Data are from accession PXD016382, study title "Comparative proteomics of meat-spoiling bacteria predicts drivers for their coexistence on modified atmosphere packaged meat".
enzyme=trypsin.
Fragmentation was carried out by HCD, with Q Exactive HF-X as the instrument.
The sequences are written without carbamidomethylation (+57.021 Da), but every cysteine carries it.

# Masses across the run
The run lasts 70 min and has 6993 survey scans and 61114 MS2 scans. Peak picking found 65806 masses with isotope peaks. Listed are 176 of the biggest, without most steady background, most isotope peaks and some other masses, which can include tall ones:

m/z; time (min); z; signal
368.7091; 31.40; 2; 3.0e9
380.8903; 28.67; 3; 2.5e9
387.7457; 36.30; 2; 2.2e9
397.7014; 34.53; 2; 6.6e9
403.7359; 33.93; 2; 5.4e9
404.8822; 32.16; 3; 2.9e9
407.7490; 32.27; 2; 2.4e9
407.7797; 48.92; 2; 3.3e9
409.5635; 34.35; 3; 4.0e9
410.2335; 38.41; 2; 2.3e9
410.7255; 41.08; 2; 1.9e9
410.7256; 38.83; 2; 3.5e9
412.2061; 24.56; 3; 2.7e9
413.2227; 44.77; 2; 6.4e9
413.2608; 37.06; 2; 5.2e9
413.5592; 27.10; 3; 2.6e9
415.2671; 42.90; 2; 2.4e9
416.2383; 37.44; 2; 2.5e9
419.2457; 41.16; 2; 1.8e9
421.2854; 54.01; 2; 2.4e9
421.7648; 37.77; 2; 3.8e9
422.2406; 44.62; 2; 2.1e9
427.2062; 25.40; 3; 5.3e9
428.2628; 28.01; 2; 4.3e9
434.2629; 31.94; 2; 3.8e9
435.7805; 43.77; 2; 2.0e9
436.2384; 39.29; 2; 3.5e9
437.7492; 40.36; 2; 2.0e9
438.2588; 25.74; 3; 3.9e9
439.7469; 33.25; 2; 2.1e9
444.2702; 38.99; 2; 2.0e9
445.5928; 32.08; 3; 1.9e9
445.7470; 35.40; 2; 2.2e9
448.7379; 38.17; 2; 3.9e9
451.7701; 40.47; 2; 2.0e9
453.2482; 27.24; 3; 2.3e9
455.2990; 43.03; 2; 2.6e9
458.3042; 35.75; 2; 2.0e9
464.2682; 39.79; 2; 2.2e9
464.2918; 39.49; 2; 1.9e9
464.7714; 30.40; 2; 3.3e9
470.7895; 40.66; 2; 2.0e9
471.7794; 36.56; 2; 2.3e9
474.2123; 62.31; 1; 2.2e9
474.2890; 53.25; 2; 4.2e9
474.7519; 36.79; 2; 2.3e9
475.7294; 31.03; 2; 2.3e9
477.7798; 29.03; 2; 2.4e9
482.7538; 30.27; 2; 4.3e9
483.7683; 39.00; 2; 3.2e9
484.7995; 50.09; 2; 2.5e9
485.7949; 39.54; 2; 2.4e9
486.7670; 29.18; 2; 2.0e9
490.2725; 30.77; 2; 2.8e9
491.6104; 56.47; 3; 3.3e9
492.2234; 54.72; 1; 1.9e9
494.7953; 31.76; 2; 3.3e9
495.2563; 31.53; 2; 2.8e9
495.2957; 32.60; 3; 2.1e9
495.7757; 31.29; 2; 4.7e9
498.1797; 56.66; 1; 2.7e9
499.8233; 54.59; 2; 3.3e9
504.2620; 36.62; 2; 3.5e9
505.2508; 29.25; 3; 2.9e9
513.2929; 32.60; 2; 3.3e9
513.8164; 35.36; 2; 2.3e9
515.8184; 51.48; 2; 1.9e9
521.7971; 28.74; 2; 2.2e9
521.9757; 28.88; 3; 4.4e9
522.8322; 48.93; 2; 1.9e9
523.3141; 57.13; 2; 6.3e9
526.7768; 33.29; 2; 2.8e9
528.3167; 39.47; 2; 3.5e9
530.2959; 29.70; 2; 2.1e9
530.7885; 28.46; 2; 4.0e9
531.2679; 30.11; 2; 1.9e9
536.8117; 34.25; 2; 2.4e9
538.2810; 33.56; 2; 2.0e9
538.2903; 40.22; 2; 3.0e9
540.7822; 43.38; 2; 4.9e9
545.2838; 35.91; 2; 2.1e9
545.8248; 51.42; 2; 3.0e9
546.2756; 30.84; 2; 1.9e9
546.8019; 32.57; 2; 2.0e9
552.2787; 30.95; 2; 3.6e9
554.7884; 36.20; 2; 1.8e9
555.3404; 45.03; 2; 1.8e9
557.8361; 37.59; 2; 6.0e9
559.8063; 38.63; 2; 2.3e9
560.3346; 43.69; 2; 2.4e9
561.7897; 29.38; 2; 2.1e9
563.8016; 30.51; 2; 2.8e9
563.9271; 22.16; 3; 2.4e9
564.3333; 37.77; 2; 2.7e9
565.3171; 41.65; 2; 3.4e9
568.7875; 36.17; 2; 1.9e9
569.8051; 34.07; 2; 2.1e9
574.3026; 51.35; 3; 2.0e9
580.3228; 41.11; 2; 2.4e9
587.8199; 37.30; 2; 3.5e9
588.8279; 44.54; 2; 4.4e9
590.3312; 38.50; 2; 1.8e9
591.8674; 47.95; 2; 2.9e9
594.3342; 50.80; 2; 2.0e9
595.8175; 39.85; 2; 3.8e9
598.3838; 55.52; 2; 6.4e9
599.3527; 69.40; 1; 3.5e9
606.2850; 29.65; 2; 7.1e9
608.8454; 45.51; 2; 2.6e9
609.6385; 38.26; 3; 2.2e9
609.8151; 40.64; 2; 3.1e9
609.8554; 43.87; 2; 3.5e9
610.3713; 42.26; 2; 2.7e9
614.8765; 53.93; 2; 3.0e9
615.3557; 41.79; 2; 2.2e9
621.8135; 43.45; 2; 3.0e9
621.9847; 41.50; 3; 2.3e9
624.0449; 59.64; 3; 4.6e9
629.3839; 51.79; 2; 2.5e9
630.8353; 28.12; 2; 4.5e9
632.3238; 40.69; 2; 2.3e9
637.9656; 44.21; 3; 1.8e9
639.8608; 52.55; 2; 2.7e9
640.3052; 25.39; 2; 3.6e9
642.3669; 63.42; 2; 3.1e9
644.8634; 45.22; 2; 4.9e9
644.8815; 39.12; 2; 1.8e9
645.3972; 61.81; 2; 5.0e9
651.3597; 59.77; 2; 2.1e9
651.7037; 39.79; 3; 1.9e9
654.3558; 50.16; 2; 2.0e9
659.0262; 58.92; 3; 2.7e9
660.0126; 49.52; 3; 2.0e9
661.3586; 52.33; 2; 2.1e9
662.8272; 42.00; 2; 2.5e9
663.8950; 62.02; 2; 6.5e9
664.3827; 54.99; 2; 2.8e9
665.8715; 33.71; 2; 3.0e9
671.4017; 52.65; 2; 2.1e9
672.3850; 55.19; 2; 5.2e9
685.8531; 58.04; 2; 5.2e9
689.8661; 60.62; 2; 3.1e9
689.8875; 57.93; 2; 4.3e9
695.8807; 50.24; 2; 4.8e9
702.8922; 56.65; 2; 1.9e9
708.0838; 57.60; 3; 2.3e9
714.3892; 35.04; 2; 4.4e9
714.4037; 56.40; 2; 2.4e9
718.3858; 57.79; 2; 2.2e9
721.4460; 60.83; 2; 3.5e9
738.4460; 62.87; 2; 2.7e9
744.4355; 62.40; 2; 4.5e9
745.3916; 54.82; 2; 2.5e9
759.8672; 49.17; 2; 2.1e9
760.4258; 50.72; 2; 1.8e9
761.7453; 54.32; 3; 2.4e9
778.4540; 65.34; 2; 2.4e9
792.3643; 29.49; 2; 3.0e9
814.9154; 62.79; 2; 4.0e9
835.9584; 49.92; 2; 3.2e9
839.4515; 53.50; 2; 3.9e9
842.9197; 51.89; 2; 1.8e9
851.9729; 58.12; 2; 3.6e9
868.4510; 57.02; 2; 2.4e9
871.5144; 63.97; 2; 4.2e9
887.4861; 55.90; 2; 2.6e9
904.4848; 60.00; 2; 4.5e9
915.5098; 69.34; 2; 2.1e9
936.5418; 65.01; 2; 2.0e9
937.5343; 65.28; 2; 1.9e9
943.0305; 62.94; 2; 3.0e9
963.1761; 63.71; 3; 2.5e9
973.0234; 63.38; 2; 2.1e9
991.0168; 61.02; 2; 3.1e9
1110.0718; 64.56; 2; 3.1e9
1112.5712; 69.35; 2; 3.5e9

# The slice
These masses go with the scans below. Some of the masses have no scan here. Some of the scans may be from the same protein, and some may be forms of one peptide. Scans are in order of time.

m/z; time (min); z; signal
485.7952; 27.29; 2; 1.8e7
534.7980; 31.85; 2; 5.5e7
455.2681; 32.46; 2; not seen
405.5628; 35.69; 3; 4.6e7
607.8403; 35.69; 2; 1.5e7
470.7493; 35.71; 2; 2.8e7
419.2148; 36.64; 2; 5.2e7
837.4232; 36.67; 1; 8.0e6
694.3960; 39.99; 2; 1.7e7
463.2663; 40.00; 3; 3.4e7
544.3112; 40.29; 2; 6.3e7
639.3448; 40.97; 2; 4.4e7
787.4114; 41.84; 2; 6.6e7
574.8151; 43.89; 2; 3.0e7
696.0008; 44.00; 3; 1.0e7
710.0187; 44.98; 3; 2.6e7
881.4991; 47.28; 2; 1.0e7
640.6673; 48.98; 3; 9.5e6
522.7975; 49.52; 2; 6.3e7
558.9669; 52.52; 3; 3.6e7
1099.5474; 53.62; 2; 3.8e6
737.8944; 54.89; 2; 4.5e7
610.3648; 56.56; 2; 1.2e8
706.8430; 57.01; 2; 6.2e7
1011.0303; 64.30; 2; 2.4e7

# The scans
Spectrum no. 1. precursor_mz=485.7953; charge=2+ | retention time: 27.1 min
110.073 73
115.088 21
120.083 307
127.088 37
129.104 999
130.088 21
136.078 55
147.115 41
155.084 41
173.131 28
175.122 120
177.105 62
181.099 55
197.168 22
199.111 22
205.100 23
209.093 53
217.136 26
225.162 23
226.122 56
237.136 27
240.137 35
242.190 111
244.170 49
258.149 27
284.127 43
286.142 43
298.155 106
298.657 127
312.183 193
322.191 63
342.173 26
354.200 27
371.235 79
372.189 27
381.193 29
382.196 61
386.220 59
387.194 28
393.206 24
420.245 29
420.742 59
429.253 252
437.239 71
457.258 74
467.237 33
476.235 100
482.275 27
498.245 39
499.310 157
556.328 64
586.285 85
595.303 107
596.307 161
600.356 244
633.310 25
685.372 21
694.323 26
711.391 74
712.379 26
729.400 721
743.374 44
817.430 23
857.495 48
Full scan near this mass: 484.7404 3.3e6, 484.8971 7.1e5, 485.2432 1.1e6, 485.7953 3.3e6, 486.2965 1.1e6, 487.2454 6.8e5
Rank 1: LKETPNIR (good)
Protein: DegV family protein (CKN69_10285, A0A5F0MLK1)
Fragment annotation:
175.122  y1
225.162  b2-NH3
242.190  b2
371.235  b3
420.245  y7-H2O^2
420.742  y7-NH3^2
429.253  y7^2
482.275  y4-NH3
499.310  y4
600.356  y5
711.391  y6-H2O
712.379  y6-NH3
729.400  y6
857.495  y7

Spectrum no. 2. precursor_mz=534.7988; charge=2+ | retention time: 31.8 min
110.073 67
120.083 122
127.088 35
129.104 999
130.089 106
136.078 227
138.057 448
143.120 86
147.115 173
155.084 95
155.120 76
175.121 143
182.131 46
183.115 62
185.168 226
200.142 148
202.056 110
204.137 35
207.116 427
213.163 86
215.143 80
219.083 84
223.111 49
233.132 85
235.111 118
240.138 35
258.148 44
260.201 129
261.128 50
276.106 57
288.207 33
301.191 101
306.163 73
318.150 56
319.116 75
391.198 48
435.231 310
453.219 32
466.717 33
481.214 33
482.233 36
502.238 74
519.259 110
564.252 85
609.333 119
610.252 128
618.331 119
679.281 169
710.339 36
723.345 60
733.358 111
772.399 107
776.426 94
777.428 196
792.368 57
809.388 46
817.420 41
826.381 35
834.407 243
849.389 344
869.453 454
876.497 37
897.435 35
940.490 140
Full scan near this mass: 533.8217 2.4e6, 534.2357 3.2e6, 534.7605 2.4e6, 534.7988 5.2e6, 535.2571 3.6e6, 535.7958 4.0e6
Rank 1: KAPYGYEIK (firm)
Protein: Probable endonuclease 4 (nfo, A0A2R8A0M5)
Fragment annotation:
129.104  y1-H2O
130.089  y1-NH3
136.078  Y immonium
147.115  y1
182.131  b2-H2O
183.115  b2-NH3
200.142  b2
260.201  y2
318.150  PYG internal
435.231  y7^2
481.214  PYGY internal
609.333  y5
723.345  PYGYEI internal
772.399  y6
792.368  b7-NH3
809.388  b7
869.453  y7
940.490  y8
Further peaks fit a co-eluting peptide: AM(ox)GIDEEMR (2+, m/z 534.24): y1 175.121, b2 219.083, b3 276.106, y2 306.163, y4 564.252, y5 679.281, y7 849.389

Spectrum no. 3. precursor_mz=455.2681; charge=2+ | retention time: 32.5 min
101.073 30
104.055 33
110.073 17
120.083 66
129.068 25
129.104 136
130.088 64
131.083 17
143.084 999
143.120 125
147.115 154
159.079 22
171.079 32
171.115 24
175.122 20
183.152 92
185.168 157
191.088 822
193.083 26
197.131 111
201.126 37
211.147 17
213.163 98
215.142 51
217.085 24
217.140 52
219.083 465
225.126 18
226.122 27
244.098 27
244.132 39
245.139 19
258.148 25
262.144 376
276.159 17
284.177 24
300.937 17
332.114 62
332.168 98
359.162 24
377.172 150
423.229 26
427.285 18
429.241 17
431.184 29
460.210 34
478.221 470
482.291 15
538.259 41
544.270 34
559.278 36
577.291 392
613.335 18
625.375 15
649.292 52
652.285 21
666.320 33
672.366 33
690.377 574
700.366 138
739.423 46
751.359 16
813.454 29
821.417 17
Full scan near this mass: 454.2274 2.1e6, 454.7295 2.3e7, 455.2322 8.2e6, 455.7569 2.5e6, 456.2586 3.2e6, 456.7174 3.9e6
Rank 1: GLNEVLHK (good)
Protein: Probable endonuclease 4 (nfo, A0A2R8A0M5)
Fragment annotation:
110.073  H immonium
129.104  y1-H2O
130.088  y1-NH3
143.120  a2
147.115  y1
171.115  b2
284.177  y2
625.375  y5
739.423  y6

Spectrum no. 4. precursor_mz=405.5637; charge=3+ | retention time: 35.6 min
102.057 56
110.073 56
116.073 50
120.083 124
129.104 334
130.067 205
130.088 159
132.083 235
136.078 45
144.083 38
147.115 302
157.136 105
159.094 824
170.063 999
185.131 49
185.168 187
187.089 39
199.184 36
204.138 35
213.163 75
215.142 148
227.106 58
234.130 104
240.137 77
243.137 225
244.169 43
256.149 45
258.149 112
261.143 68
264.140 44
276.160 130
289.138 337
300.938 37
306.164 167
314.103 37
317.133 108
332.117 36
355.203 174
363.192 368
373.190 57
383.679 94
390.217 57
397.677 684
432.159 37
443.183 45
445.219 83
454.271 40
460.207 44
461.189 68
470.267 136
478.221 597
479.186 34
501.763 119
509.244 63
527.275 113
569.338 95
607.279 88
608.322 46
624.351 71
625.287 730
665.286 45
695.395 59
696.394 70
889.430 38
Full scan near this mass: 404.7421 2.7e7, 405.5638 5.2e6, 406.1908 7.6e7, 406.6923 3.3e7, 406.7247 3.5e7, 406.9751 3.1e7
Rank 1: VLLGSHVSMSGK (fair); or VLIGSHVSMSGK (speculative)
The sequence fits with Ile and with Leu.
Protein: Probable endonuclease 4 (nfo, A0A2R8A0M5)
Fragment annotation under the best match:
110.073  H immonium
129.104  y1-H2O
130.088  y1-NH3
147.115  y1
185.168  a2
204.138  y2
213.163  b2
373.190  y7^2
445.219  y9^2
501.763  y10^2
509.244  y5
608.322  y6
889.430  y9

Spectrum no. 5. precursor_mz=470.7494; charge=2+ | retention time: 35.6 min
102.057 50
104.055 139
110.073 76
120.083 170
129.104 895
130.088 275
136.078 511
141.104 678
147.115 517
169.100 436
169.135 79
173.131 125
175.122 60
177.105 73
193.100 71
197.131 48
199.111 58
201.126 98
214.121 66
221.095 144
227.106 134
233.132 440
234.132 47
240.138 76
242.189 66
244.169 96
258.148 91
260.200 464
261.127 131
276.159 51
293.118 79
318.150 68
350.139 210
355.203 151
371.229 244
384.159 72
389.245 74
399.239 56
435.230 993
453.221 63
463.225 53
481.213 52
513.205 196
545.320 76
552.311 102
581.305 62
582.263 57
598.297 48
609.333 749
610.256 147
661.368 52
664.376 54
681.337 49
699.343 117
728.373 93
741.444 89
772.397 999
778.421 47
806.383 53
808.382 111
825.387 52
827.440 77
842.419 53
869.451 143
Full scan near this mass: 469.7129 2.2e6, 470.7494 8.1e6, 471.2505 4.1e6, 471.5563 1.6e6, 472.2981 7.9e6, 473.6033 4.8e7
Compared with scan 2, the neutral mass is about 128.10 Da lighter. The peaks in common include scan 2's y1, y2, y5, y6, y7 and y7^2.
Rank 1: APYGYEIK (firm)
Protein: Probable endonuclease 4 (nfo, A0A2R8A0M5)
Fragment annotation:
102.057  E immonium
129.104  y1-H2O
130.088  y1-NH3
136.078  Y immonium
141.104  a2
147.115  y1
169.100  b2
193.100  YG-CO internal
221.095  YG internal
233.132  PY-CO internal
242.189  y2-H2O
260.200  y2
261.127  PY internal
293.118  YE internal
318.150  PYG internal
350.139  GYE internal
384.159  YGY internal
389.245  y3
435.230  y7^2
463.225  GYEI internal
481.213  PYGY internal
513.205  YGYE internal
552.311  y4
609.333  y5
610.256  PYGYE internal
772.397  y6
869.451  y7

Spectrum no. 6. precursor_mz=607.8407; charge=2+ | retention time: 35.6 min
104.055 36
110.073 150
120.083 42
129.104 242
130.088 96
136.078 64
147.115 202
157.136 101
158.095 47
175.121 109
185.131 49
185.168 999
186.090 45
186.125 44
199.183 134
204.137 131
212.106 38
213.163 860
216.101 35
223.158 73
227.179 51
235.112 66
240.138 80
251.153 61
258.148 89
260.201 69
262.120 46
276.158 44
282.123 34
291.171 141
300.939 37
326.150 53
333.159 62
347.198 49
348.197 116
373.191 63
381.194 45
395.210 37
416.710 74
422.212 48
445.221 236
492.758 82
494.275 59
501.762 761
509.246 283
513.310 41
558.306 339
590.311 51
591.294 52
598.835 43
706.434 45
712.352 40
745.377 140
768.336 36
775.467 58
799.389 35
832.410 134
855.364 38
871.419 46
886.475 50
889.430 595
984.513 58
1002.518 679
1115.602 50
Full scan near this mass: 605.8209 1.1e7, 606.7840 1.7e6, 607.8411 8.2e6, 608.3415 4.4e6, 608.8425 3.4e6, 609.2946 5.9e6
Rank 1: VLLGSHVSMSGK (fair); or VLIGSHVSMSGK (speculative)
The sequence fits with Ile and with Leu.
Protein: Probable endonuclease 4 (nfo, A0A2R8A0M5)
Fragment annotation under the best match:
104.055  M immonium
110.073  H immonium
129.104  y1-H2O
130.088  y1-NH3
147.115  y1
185.168  a2
186.125  y2-H2O
199.183  LL-CO internal
204.137  y2
213.163  b2
227.179  LL internal
240.138  LGS-H2O internal
258.148  LGS internal
282.123  GSH internal
291.171  y3
373.191  y7^2
381.194  GSHV internal
395.210  LGSH internal
416.710  y8^2
422.212  y4
445.221  y9^2
492.758  y10-H2O^2
501.762  y10^2
509.246  y5
558.306  y11^2
590.311  y6-H2O
591.294  y6-NH3
598.835  parent-H2O^2
706.434  b7
745.377  y7
832.410  y8
871.419  y9-H2O
889.430  y9
984.513  y10-H2O
1002.518  y10
1115.602  y11

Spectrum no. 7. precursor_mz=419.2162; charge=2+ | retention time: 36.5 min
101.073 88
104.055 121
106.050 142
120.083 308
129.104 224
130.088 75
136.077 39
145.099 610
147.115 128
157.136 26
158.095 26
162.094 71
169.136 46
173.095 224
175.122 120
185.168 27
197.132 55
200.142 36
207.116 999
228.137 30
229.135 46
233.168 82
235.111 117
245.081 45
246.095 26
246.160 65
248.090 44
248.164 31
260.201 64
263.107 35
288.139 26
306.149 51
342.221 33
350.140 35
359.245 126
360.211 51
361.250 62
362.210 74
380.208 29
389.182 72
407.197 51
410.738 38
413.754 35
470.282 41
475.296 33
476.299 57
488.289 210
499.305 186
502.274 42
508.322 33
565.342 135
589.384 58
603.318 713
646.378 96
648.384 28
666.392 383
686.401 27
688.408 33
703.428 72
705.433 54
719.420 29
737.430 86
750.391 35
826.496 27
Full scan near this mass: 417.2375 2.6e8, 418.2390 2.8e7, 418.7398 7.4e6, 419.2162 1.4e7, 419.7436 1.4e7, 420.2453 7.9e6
Rank 1: SFDELAR (firm)
Protein: Probable endonuclease 4 (nfo, A0A2R8A0M5)
Fragment annotation:
120.083  F immonium
158.095  y1-NH3
175.122  y1
207.116  a2
229.135  y2-NH3
235.111  b2
246.160  y2
342.221  y3-NH3
350.140  b3
359.245  y3
470.282  y4-H2O
488.289  y4
603.318  y5
750.391  y6
Further peaks fit a co-eluting peptide: TATGFTIK (2+, m/z 419.74): y1 147.115, b2 173.095, y2 260.201, y3 361.250, y4 508.322, y5 565.342, y6 666.392, y7 737.430

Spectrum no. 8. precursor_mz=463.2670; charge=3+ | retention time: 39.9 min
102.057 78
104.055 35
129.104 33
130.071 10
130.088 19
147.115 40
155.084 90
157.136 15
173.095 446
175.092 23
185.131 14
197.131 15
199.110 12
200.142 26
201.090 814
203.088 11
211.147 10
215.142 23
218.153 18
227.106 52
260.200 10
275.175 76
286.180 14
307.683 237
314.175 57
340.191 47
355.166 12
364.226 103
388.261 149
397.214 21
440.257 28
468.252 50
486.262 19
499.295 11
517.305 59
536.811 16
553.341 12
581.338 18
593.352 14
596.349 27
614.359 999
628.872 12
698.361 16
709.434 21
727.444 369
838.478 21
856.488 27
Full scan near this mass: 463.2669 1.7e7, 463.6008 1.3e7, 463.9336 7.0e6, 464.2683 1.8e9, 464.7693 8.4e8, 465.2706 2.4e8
Rank 1: MALANADKEAILK (good)
Protein: DegV family protein (CKN69_10285, A0A5F0MLK1)
Fragment annotation:
102.057  E immonium
104.055  M immonium
129.104  y1-H2O
130.088  y1-NH3
147.115  y1
175.092  a2
203.088  b2
260.200  y2
536.811  y10^2
593.352  y11^2
628.872  y12^2

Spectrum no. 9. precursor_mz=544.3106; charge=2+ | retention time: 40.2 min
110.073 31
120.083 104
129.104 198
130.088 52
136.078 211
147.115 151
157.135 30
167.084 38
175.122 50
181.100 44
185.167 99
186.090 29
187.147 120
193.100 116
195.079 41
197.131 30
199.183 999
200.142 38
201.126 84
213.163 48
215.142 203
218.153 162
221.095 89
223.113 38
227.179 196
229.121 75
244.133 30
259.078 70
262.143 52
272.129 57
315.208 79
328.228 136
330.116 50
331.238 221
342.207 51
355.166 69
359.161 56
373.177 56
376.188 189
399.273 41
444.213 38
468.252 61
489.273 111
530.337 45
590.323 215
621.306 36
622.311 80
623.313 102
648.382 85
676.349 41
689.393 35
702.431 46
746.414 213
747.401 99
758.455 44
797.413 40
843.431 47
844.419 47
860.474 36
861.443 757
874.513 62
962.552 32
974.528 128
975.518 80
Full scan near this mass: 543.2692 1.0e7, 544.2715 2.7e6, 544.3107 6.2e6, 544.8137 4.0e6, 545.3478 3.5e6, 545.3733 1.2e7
Rank 1: IIDGVTLNDK (firm)
Protein: Probable endonuclease 4 (nfo, A0A2R8A0M5)
Fragment annotation:
129.104  y1-H2O
130.088  y1-NH3
147.115  y1
187.147  TL-CO internal
197.131  TL-H2O internal
199.183  a2
201.126  VT internal
215.142  TL internal
227.179  b2
229.121  ID internal
244.133  y2-H2O
262.143  y2
272.129  DGV internal
342.207  b3
359.161  y3-NH3
373.177  DGVT internal
376.188  y3
444.213  TLND internal
489.273  y4
590.323  y5
689.393  y6
746.414  y7
843.431  y8-H2O
844.419  y8-NH3
861.443  y8
974.528  y9

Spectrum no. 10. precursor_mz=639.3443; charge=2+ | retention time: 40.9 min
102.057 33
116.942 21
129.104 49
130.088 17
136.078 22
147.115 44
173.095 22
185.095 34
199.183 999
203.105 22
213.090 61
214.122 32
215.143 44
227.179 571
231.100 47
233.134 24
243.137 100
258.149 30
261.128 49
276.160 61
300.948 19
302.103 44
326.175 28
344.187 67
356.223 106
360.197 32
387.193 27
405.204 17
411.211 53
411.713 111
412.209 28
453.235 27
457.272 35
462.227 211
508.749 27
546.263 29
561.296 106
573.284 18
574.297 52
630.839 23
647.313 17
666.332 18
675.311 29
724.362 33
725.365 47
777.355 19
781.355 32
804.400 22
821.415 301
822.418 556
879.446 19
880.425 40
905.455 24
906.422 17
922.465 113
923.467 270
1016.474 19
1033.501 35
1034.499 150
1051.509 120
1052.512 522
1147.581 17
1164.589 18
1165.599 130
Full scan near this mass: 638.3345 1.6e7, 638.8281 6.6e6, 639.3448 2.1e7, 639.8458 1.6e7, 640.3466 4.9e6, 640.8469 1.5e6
Rank 1: ILETPYVGEEK (firm)
Protein: Probable endonuclease 4 (nfo, A0A2R8A0M5)
Fragment annotation:
102.057  E immonium
129.104  y1-H2O
130.088  y1-NH3
136.078  Y immonium
147.115  y1
199.183  a2
203.105  ET-CO internal
213.090  ET-H2O internal
215.143  LE-CO internal
227.179  b2
231.100  ET internal
243.137  LE internal
258.149  y2-H2O
261.128  PY internal
276.160  y2
326.175  LET-H2O internal
344.187  LET internal
356.223  b3
360.197  PYV internal
387.193  y3-H2O
405.204  y3
411.211  y7^2
457.272  b4
462.227  y4
546.263  PYVGE internal
561.296  y5
675.311  PYVGEE internal
724.362  y6
821.415  y7
922.465  y8
1033.501  y9-H2O
1051.509  y9
1164.589  y10

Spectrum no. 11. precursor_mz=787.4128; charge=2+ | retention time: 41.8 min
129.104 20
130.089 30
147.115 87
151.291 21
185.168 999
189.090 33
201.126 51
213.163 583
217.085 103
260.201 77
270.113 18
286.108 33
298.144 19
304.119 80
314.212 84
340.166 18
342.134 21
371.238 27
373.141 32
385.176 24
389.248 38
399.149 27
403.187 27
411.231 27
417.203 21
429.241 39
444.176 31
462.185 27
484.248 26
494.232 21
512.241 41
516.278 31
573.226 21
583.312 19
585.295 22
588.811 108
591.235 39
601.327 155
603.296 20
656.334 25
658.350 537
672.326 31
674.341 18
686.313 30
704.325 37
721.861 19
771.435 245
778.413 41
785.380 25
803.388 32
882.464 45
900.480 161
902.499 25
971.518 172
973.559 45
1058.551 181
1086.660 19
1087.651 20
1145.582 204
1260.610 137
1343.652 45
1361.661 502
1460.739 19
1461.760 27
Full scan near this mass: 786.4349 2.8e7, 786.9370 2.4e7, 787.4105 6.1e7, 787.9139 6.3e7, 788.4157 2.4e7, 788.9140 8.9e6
Rank 1: IVTDSSAELGPDEIK (firm)
Protein: DegV family protein (CKN69_10285, A0A5F0MLK1)
Fragment annotation:
129.104  y1-H2O
130.089  y1-NH3
147.115  y1
185.168  a2
189.090  TD-CO internal
201.126  VT internal
213.163  b2
217.085  TD internal
260.201  y2
270.113  GPD internal
286.108  TDS-H2O internal
304.119  TDS internal
314.212  b3
342.134  PDE internal
371.238  y3-H2O
389.248  y3
403.187  VTDS internal
411.231  b4-H2O
429.241  b4
516.278  b5
583.312  y5-H2O
585.295  b6-H2O
601.327  y5
656.334  b7-H2O
658.350  y6
672.326  y13-H2O^2
674.341  b7
721.861  y14-H2O^2
771.435  y7
778.413  parent-H2O^2
785.380  b8-H2O
803.388  b8
882.464  y8-H2O
900.480  y8
971.518  y9
1058.551  y10
1145.582  y11
1260.610  y12
1343.652  y13-H2O
1361.661  y13
1460.739  y14

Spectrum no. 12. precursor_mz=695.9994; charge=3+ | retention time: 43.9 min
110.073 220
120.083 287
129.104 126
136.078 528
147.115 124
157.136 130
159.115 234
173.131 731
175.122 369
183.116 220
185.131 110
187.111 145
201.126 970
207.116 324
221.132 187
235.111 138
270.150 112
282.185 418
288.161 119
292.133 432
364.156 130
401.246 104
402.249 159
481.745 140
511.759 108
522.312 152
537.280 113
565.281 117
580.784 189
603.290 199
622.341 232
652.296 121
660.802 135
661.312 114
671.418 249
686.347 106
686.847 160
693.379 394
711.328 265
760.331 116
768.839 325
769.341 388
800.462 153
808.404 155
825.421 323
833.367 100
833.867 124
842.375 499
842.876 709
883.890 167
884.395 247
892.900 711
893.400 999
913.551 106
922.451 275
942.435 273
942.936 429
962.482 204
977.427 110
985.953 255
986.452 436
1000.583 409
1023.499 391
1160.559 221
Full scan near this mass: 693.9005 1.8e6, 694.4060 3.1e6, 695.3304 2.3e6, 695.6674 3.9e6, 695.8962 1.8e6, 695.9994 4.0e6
Rank 1: LSVTFDTCHTNDAGYNIR isolated at M+2 (firm)
Protein: Probable endonuclease 4 (nfo, A0A2R8A0M5)
Fragment annotation:
110.073  H immonium
120.083  F immonium
136.078  Y immonium
159.115  SV-CO internal
173.131  a2
175.122  y1
183.116  b2-H2O
187.111  SV internal
201.126  b2
270.150  SVT-H2O internal
282.185  b3-H2O
288.161  SVT internal
292.133  AGY internal
364.156  TFD internal
401.246  b4
402.249  y3
580.784  y10^2
622.341  y5
660.802  y11^2
693.379  y6
711.328  y12^2
760.331  b14^2
768.839  y13^2
769.341  y13^2 iso1
808.404  y7
833.367  y14-H2O^2
833.867  y14-NH3^2
842.375  y14^2
842.876  y14^2 iso1
883.890  y15-H2O^2
884.395  y15-NH3^2
892.900  y15^2
893.400  y15^2 iso1
922.451  y8
942.435  y16^2
942.936  y16^2 iso1
985.953  y17^2
986.452  y17^2 iso1
1023.499  y9
1160.559  y10

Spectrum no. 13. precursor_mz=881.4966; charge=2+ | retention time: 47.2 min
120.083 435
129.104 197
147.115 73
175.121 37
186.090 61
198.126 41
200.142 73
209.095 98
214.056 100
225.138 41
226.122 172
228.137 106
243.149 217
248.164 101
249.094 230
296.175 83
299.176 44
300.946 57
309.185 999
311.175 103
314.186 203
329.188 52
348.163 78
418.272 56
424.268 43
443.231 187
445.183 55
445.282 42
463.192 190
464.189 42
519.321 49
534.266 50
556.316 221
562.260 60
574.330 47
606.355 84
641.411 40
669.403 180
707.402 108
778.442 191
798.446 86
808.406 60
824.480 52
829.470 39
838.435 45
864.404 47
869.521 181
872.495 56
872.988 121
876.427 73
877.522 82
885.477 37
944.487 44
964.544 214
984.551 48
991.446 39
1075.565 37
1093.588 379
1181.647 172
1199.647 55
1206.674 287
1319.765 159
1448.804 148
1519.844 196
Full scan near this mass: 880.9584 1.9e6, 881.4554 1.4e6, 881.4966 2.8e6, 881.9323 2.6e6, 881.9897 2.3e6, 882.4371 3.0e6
Rank 1: AKNKNLWGVSLFEAGK (fair)
Protein: CRISPR-associated endonuclease Cas9 (cas9, A0A1D2LU44, Brochothrix thermosphacta), if the peptide is right
Fragment annotation:
120.083  F immonium
129.104  y1-H2O
147.115  y1
200.142  b2
296.175  b3-H2O
314.186  b3
424.268  b4-H2O
534.266  y5-NH3
556.316  b5
606.355  b11^2
669.403  b6
872.495  parent-H2O^2
872.988  parent-NH3^2
1075.565  y10-H2O
1093.588  y10
1206.674  y11
1448.804  y13

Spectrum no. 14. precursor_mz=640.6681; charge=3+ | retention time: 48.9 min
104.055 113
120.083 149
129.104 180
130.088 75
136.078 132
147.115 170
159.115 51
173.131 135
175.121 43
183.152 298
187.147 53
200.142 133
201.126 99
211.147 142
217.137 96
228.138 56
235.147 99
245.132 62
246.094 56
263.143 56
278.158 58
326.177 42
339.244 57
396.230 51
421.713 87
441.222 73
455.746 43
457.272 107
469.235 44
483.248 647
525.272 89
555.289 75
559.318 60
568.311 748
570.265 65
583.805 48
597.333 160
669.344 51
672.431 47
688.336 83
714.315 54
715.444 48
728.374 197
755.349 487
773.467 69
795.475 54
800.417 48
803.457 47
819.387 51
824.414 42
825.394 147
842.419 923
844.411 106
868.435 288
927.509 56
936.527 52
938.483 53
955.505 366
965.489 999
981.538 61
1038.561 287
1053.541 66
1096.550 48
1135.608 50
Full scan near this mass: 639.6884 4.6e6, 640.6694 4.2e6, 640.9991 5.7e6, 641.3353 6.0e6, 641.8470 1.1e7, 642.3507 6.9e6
Rank 1: KPIEEMNIPLGQEYMK (firm)
Protein: Probable endonuclease 4 (nfo, A0A2R8A0M5)
Fragment annotation:
104.055  M immonium
129.104  y1-H2O
130.088  y1-NH3
136.078  Y immonium
147.115  y1
183.152  PI-CO internal
200.142  NI-CO internal
211.147  PI internal
228.138  NI internal
246.094  MN internal
278.158  y2
339.244  b3
396.230  PLGQ internal
421.713  b7^2
441.222  y3
469.235  PIEE internal
483.248  y8^2
525.272  PLGQE internal
570.265  y4
597.333  b5
688.336  PLGQEY internal
728.374  b6
755.349  y6
824.414  b7-H2O
825.394  b7-NH3
842.419  b7
868.435  y7
927.509  a8
938.483  b8-NH3
955.505  b8
965.489  y8

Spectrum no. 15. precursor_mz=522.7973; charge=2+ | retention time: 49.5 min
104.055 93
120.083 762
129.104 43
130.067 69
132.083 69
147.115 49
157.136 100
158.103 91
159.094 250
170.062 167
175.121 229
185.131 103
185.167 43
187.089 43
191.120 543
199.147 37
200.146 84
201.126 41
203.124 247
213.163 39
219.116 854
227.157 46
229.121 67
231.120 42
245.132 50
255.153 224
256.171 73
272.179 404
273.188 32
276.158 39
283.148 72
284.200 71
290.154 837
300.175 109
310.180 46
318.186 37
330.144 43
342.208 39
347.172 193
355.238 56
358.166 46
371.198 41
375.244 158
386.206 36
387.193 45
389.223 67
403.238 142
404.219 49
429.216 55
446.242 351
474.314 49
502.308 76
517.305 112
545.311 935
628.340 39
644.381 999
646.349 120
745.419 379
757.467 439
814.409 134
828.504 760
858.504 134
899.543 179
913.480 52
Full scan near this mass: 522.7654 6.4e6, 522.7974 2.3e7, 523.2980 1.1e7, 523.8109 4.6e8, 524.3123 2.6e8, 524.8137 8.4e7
Rank 1: WLVELQEK (good)
Protein: DegV family protein (CKN69_10285, A0A5F0MLK1)
Fragment annotation:
129.104  y1-H2O
147.115  y1
159.094  W immonium
272.179  a2
276.158  y2
300.175  b2
386.206  y3-H2O
387.193  y3-NH3
404.219  y3
517.305  y4
628.340  y5-H2O
646.349  y5
745.419  y6
858.504  y7

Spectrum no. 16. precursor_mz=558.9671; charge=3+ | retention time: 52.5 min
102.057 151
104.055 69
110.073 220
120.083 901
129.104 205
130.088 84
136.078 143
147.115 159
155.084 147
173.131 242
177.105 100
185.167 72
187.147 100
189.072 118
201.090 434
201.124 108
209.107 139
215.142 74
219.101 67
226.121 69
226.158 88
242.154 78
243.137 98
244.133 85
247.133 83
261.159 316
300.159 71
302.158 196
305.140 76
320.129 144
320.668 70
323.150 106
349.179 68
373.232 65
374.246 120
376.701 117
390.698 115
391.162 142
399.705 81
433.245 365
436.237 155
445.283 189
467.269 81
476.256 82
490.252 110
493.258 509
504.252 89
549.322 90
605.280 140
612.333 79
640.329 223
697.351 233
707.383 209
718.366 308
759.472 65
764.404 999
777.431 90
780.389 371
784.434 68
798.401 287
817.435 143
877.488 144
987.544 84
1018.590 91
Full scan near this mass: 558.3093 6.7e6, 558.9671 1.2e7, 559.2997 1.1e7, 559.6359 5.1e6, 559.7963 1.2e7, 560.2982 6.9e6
Rank 1: HANIGFGTIGFDALNK (firm)
Protein: Probable endonuclease 4 (nfo, A0A2R8A0M5)
Fragment annotation:
110.073  H immonium
120.083  F immonium
129.104  y1-H2O
130.088  y1-NH3
147.115  y1
187.147  TI-CO internal
209.107  b2
215.142  TI internal
244.133  y2-NH3
247.133  b5^2
261.159  y2
300.159  DAL internal
305.140  b3-H2O
320.129  GFD internal
320.668  b6^2
323.150  b3
349.179  b7^2
374.246  y3
390.698  b8-H2O^2
399.705  b8^2
436.237  b4
445.283  y4
493.258  b5
612.333  a6
640.329  b6
697.351  b7
707.383  y6
764.404  y7
780.389  b8-H2O
798.401  b8
877.488  y8
Further peaks fit a co-eluting peptide: MGLVLDMSPR (2+, m/z 559.80): b2 189.072, b3 302.158, y4 490.252, y5 605.280, y6 718.366, y7 817.435, y9 987.544

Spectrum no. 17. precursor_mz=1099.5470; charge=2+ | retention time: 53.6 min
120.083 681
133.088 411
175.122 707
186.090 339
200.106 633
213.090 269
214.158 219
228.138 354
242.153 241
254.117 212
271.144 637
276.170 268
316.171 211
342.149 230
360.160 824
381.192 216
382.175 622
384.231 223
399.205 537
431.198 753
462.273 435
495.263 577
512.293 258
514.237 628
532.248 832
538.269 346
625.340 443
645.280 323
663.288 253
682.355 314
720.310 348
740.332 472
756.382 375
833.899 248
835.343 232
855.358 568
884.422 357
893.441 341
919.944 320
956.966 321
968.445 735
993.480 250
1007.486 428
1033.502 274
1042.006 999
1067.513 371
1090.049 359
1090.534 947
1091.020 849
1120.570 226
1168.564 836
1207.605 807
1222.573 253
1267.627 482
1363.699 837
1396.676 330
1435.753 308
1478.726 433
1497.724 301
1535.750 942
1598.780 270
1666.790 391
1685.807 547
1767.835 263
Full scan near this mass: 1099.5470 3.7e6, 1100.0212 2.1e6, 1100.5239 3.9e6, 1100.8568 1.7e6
Rank 1: QAAQLSTTEVTVIDSDFTDR isolated at M+1 (firm)
Protein: DegV family protein (CKN69_10285, A0A5F0MLK1)
Fragment annotation:
120.083  F immonium
175.122  y1
200.106  b2
214.158  QL-CO internal
242.153  QL internal
254.117  b3-NH3
271.144  b3
381.192  b4-H2O
382.175  b4-NH3
384.231  AAQL internal
399.205  b4
495.263  b5-NH3
512.293  b5
538.269  y4
682.355  b7-H2O
740.332  y6
855.358  y7
968.445  y8
1067.513  y9
1090.049  parent-H2O^2
1090.534  parent-NH3^2
1168.564  y10
1267.627  y11
1396.676  y12
1497.724  y13
1598.780  y14
1685.807  y15

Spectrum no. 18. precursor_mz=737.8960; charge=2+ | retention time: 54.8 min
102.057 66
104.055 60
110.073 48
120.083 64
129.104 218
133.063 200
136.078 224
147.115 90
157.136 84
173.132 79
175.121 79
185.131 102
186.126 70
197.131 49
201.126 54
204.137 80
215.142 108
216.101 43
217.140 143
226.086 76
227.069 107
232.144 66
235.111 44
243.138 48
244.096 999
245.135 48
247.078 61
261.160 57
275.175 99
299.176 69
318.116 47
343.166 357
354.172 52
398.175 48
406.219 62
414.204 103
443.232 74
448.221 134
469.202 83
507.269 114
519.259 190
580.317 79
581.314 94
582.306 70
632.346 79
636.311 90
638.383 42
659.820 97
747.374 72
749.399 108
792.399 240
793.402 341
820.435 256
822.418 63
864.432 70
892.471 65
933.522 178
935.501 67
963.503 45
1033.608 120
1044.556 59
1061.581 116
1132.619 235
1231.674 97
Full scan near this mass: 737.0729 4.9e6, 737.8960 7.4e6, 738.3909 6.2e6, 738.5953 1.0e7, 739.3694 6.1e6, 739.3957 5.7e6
Rank 1: DQVAQIALETMAGK (firm)
Protein: Probable endonuclease 4 (nfo, A0A2R8A0M5)
Fragment annotation:
102.057  E immonium
104.055  M immonium
129.104  y1-H2O
147.115  y1
157.136  IA-CO internal
185.131  IA internal
186.126  y2-H2O
204.137  y2
215.142  LE-CO internal
216.101  a2
226.086  b2-H2O
227.069  b2-NH3
243.138  LE internal
244.096  b2
275.175  y3
299.176  QVA internal
343.166  b3
406.219  y4
414.204  b4
507.269  y5
636.311  y6
749.399  y7
820.435  y8
933.522  y9
1044.556  y10-NH3
1061.581  y10
1132.619  y11

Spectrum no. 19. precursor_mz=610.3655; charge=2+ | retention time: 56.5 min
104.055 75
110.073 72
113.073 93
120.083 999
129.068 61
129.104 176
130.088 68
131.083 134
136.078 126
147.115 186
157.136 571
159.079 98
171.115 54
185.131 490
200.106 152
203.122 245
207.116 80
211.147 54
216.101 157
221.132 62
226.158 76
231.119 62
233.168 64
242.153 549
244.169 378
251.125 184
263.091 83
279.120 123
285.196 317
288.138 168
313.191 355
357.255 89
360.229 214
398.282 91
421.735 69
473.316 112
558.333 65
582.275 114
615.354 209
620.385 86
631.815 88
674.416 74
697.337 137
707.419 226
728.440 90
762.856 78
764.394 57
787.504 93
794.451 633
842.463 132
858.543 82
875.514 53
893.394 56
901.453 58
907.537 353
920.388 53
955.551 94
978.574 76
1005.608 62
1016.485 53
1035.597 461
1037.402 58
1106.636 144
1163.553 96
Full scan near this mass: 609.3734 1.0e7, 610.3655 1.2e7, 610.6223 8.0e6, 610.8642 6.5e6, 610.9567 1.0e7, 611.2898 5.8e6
Rank 1: LAGALSSFLNVK (firm)
Protein: DegV family protein (CKN69_10285, A0A5F0MLK1)
Fragment annotation:
120.083  F immonium
129.068  AG internal
129.104  y1-H2O
130.088  y1-NH3
147.115  y1
157.136  a2
185.131  b2
200.106  AGA internal
242.153  b3
285.196  a4
313.191  b4
360.229  y3
473.316  y4
620.385  y5
707.419  y6
794.451  y7
907.537  y8
978.574  y9
1035.597  y10
1106.636  y11
Further peaks fit a co-eluting peptide: GTFMMVFDHYEDLPK (3+, m/z 610.62): b2 159.079, y2 244.169, y3 357.255, y6 764.394, y7 901.453, y8 1016.485, y9 1163.553

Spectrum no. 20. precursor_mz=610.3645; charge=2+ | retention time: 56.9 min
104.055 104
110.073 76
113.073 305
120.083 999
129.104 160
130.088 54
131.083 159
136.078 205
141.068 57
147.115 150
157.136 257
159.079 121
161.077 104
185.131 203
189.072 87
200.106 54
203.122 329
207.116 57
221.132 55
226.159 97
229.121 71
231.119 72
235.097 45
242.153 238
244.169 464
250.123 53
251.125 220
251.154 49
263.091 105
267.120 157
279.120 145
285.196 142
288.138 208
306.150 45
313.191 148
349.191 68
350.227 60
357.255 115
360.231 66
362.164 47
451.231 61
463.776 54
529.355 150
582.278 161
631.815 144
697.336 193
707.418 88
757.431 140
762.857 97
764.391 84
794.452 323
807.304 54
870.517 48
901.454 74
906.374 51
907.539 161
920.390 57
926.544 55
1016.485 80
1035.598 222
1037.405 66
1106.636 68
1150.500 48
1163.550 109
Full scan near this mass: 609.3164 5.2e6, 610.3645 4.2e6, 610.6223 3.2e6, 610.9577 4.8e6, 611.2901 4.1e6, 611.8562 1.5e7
Same precursor as scan 19 and at about the same time. Shared peaks include that scan's b4, y1, y3, y6, y7, y8, y10 and y11.
Rank 1: LAGALSSFLNVK (firm)
Protein: DegV family protein (CKN69_10285, A0A5F0MLK1)
Fragment annotation:
120.083  F immonium
129.104  y1-H2O
130.088  y1-NH3
147.115  y1
157.136  a2
185.131  b2
200.106  AGA internal
242.153  b3
285.196  a4
313.191  b4
360.231  y3
707.418  y6
794.452  y7
907.539  y8
1035.598  y10
1106.636  y11
Further peaks fit a co-eluting peptide: GTFMMVFDHYEDLPK (3+, m/z 610.62): b2 159.079, y2 244.169, b3 306.150, y3 357.255, y6 764.391, y7 901.454, y8 1016.485, y9 1163.550

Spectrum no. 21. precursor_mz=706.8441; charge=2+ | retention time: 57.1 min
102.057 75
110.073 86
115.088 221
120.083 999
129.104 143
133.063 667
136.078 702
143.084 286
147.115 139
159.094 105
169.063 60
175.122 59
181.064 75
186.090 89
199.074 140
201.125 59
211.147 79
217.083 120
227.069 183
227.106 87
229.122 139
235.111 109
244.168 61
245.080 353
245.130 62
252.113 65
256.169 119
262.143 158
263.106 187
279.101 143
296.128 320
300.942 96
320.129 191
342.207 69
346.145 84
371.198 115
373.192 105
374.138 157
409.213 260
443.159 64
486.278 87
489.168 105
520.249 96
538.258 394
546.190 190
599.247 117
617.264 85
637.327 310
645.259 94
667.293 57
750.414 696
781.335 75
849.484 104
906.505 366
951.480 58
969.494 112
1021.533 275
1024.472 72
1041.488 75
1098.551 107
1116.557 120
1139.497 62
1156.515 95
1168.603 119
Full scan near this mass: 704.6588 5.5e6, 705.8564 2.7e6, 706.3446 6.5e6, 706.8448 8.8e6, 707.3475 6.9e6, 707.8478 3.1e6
Rank 1: EDFDGVLVEFDK (firm)
Protein: Probable endonuclease 4 (nfo, A0A2R8A0M5)
Fragment annotation:
102.057  a1
120.083  F immonium
129.104  y1-H2O
147.115  y1
201.125  VE-CO internal
217.083  a2
227.069  b2-H2O
229.122  VE internal
235.111  DF-CO internal
245.080  b2
262.143  y2
263.106  DF internal
320.129  FDG internal
342.207  LVE internal
374.138  b3-H2O
409.213  y3
489.168  b4-H2O
520.249  y4-H2O
538.258  y4
546.190  b5-H2O
637.327  y5
645.259  b6-H2O
750.414  y6
849.484  y7
906.505  y8
1021.533  y9
1168.603  y10

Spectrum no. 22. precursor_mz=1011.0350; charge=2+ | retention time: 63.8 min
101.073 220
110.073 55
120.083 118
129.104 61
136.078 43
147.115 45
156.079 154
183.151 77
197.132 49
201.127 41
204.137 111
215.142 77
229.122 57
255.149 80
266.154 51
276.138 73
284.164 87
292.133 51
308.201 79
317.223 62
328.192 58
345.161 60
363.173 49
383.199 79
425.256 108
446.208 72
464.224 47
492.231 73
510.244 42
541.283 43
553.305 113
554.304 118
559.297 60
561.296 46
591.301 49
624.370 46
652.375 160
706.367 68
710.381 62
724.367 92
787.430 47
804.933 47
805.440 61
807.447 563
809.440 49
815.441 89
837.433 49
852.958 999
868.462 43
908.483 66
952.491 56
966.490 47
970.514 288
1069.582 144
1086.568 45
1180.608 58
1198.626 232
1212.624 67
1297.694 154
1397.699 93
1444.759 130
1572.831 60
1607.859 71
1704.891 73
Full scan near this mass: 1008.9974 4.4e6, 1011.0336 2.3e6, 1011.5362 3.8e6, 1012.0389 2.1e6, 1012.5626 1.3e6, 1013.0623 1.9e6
Rank 1: TSQPPIGQFVELYDELGK (good)
Protein: DegV family protein (CKN69_10285, A0A5F0MLK1)
Fragment annotation:
101.073  Q immonium
120.083  F immonium
129.104  y1-H2O
136.078  Y immonium
147.115  y1
204.137  y2
308.201  PPI internal
317.223  y3
561.296  y5
724.367  y6
809.440  b8
837.433  y7
852.958  y15^2
908.483  y16-NH3^2
966.490  y8
1212.624  y10
1297.694  b12
1397.699  y12
1607.859  y14
1704.891  y15

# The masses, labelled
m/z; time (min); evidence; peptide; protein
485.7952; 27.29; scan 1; LKETPNIR; DegV family protein (A0A5F0MLK1)
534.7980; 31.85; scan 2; KAPYGYEIK; nfo
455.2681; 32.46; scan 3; GLNEVLHK; nfo
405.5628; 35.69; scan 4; VLLGSHVSMSGK (I or L uncertain); nfo
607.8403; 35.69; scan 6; VLLGSHVSMSGK (I or L uncertain); nfo
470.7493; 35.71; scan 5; APYGYEIK; nfo
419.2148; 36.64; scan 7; SFDELAR; nfo
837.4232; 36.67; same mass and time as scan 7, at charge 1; SFDELAR; nfo
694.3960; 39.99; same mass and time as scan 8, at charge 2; MALANADKEAILK; DegV family protein (A0A5F0MLK1)
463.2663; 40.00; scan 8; MALANADKEAILK; DegV family protein (A0A5F0MLK1)
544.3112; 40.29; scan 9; IIDGVTLNDK; nfo
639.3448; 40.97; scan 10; ILETPYVGEEK; nfo
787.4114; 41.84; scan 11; IVTDSSAELGPDEIK; DegV family protein (A0A5F0MLK1)
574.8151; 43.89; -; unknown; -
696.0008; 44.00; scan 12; LSVTFDTCHTNDAGYNIR isolated at M+2; nfo
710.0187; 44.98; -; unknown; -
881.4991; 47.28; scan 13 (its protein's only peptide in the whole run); AKNKNLWGVSLFEAGK (uncertain); cas9, if the peptide is right (rests on one peptide)
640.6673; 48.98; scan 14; KPIEEMNIPLGQEYMK; nfo
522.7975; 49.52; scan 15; WLVELQEK; DegV family protein (A0A5F0MLK1)
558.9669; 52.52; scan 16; HANIGFGTIGFDALNK; nfo
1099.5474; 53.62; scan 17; QAAQLSTTEVTVIDSDFTDR isolated at M+1; DegV family protein (A0A5F0MLK1)
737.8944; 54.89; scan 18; DQVAQIALETMAGK; nfo
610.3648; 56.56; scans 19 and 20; LAGALSSFLNVK; DegV family protein (A0A5F0MLK1)
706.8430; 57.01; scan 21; EDFDGVLVEFDK; nfo
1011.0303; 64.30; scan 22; TSQPPIGQFVELYDELGK; DegV family protein (A0A5F0MLK1)

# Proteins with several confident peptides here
- Scans 1, 8, 11, 15, 17, 19, 20 and 22: 7 peptides of DegV family protein (CKN69_10285, A0A5F0MLK1). These scans cover residues 6-20, 62-79, 102-121, 133-145, 175-186 and 211-226 of its 280 residues.
- Scans 2, 3, 4, 5, 6, 7, 9, 10, 12, 14, 16, 18 and 21: 12 peptides of Probable endonuclease 4 (nfo, A0A2R8A0M5). These scans cover residues 2-13, 44-59, 129-150, 157-203, 229-244, 257-267 and 271-279 of its 300 residues.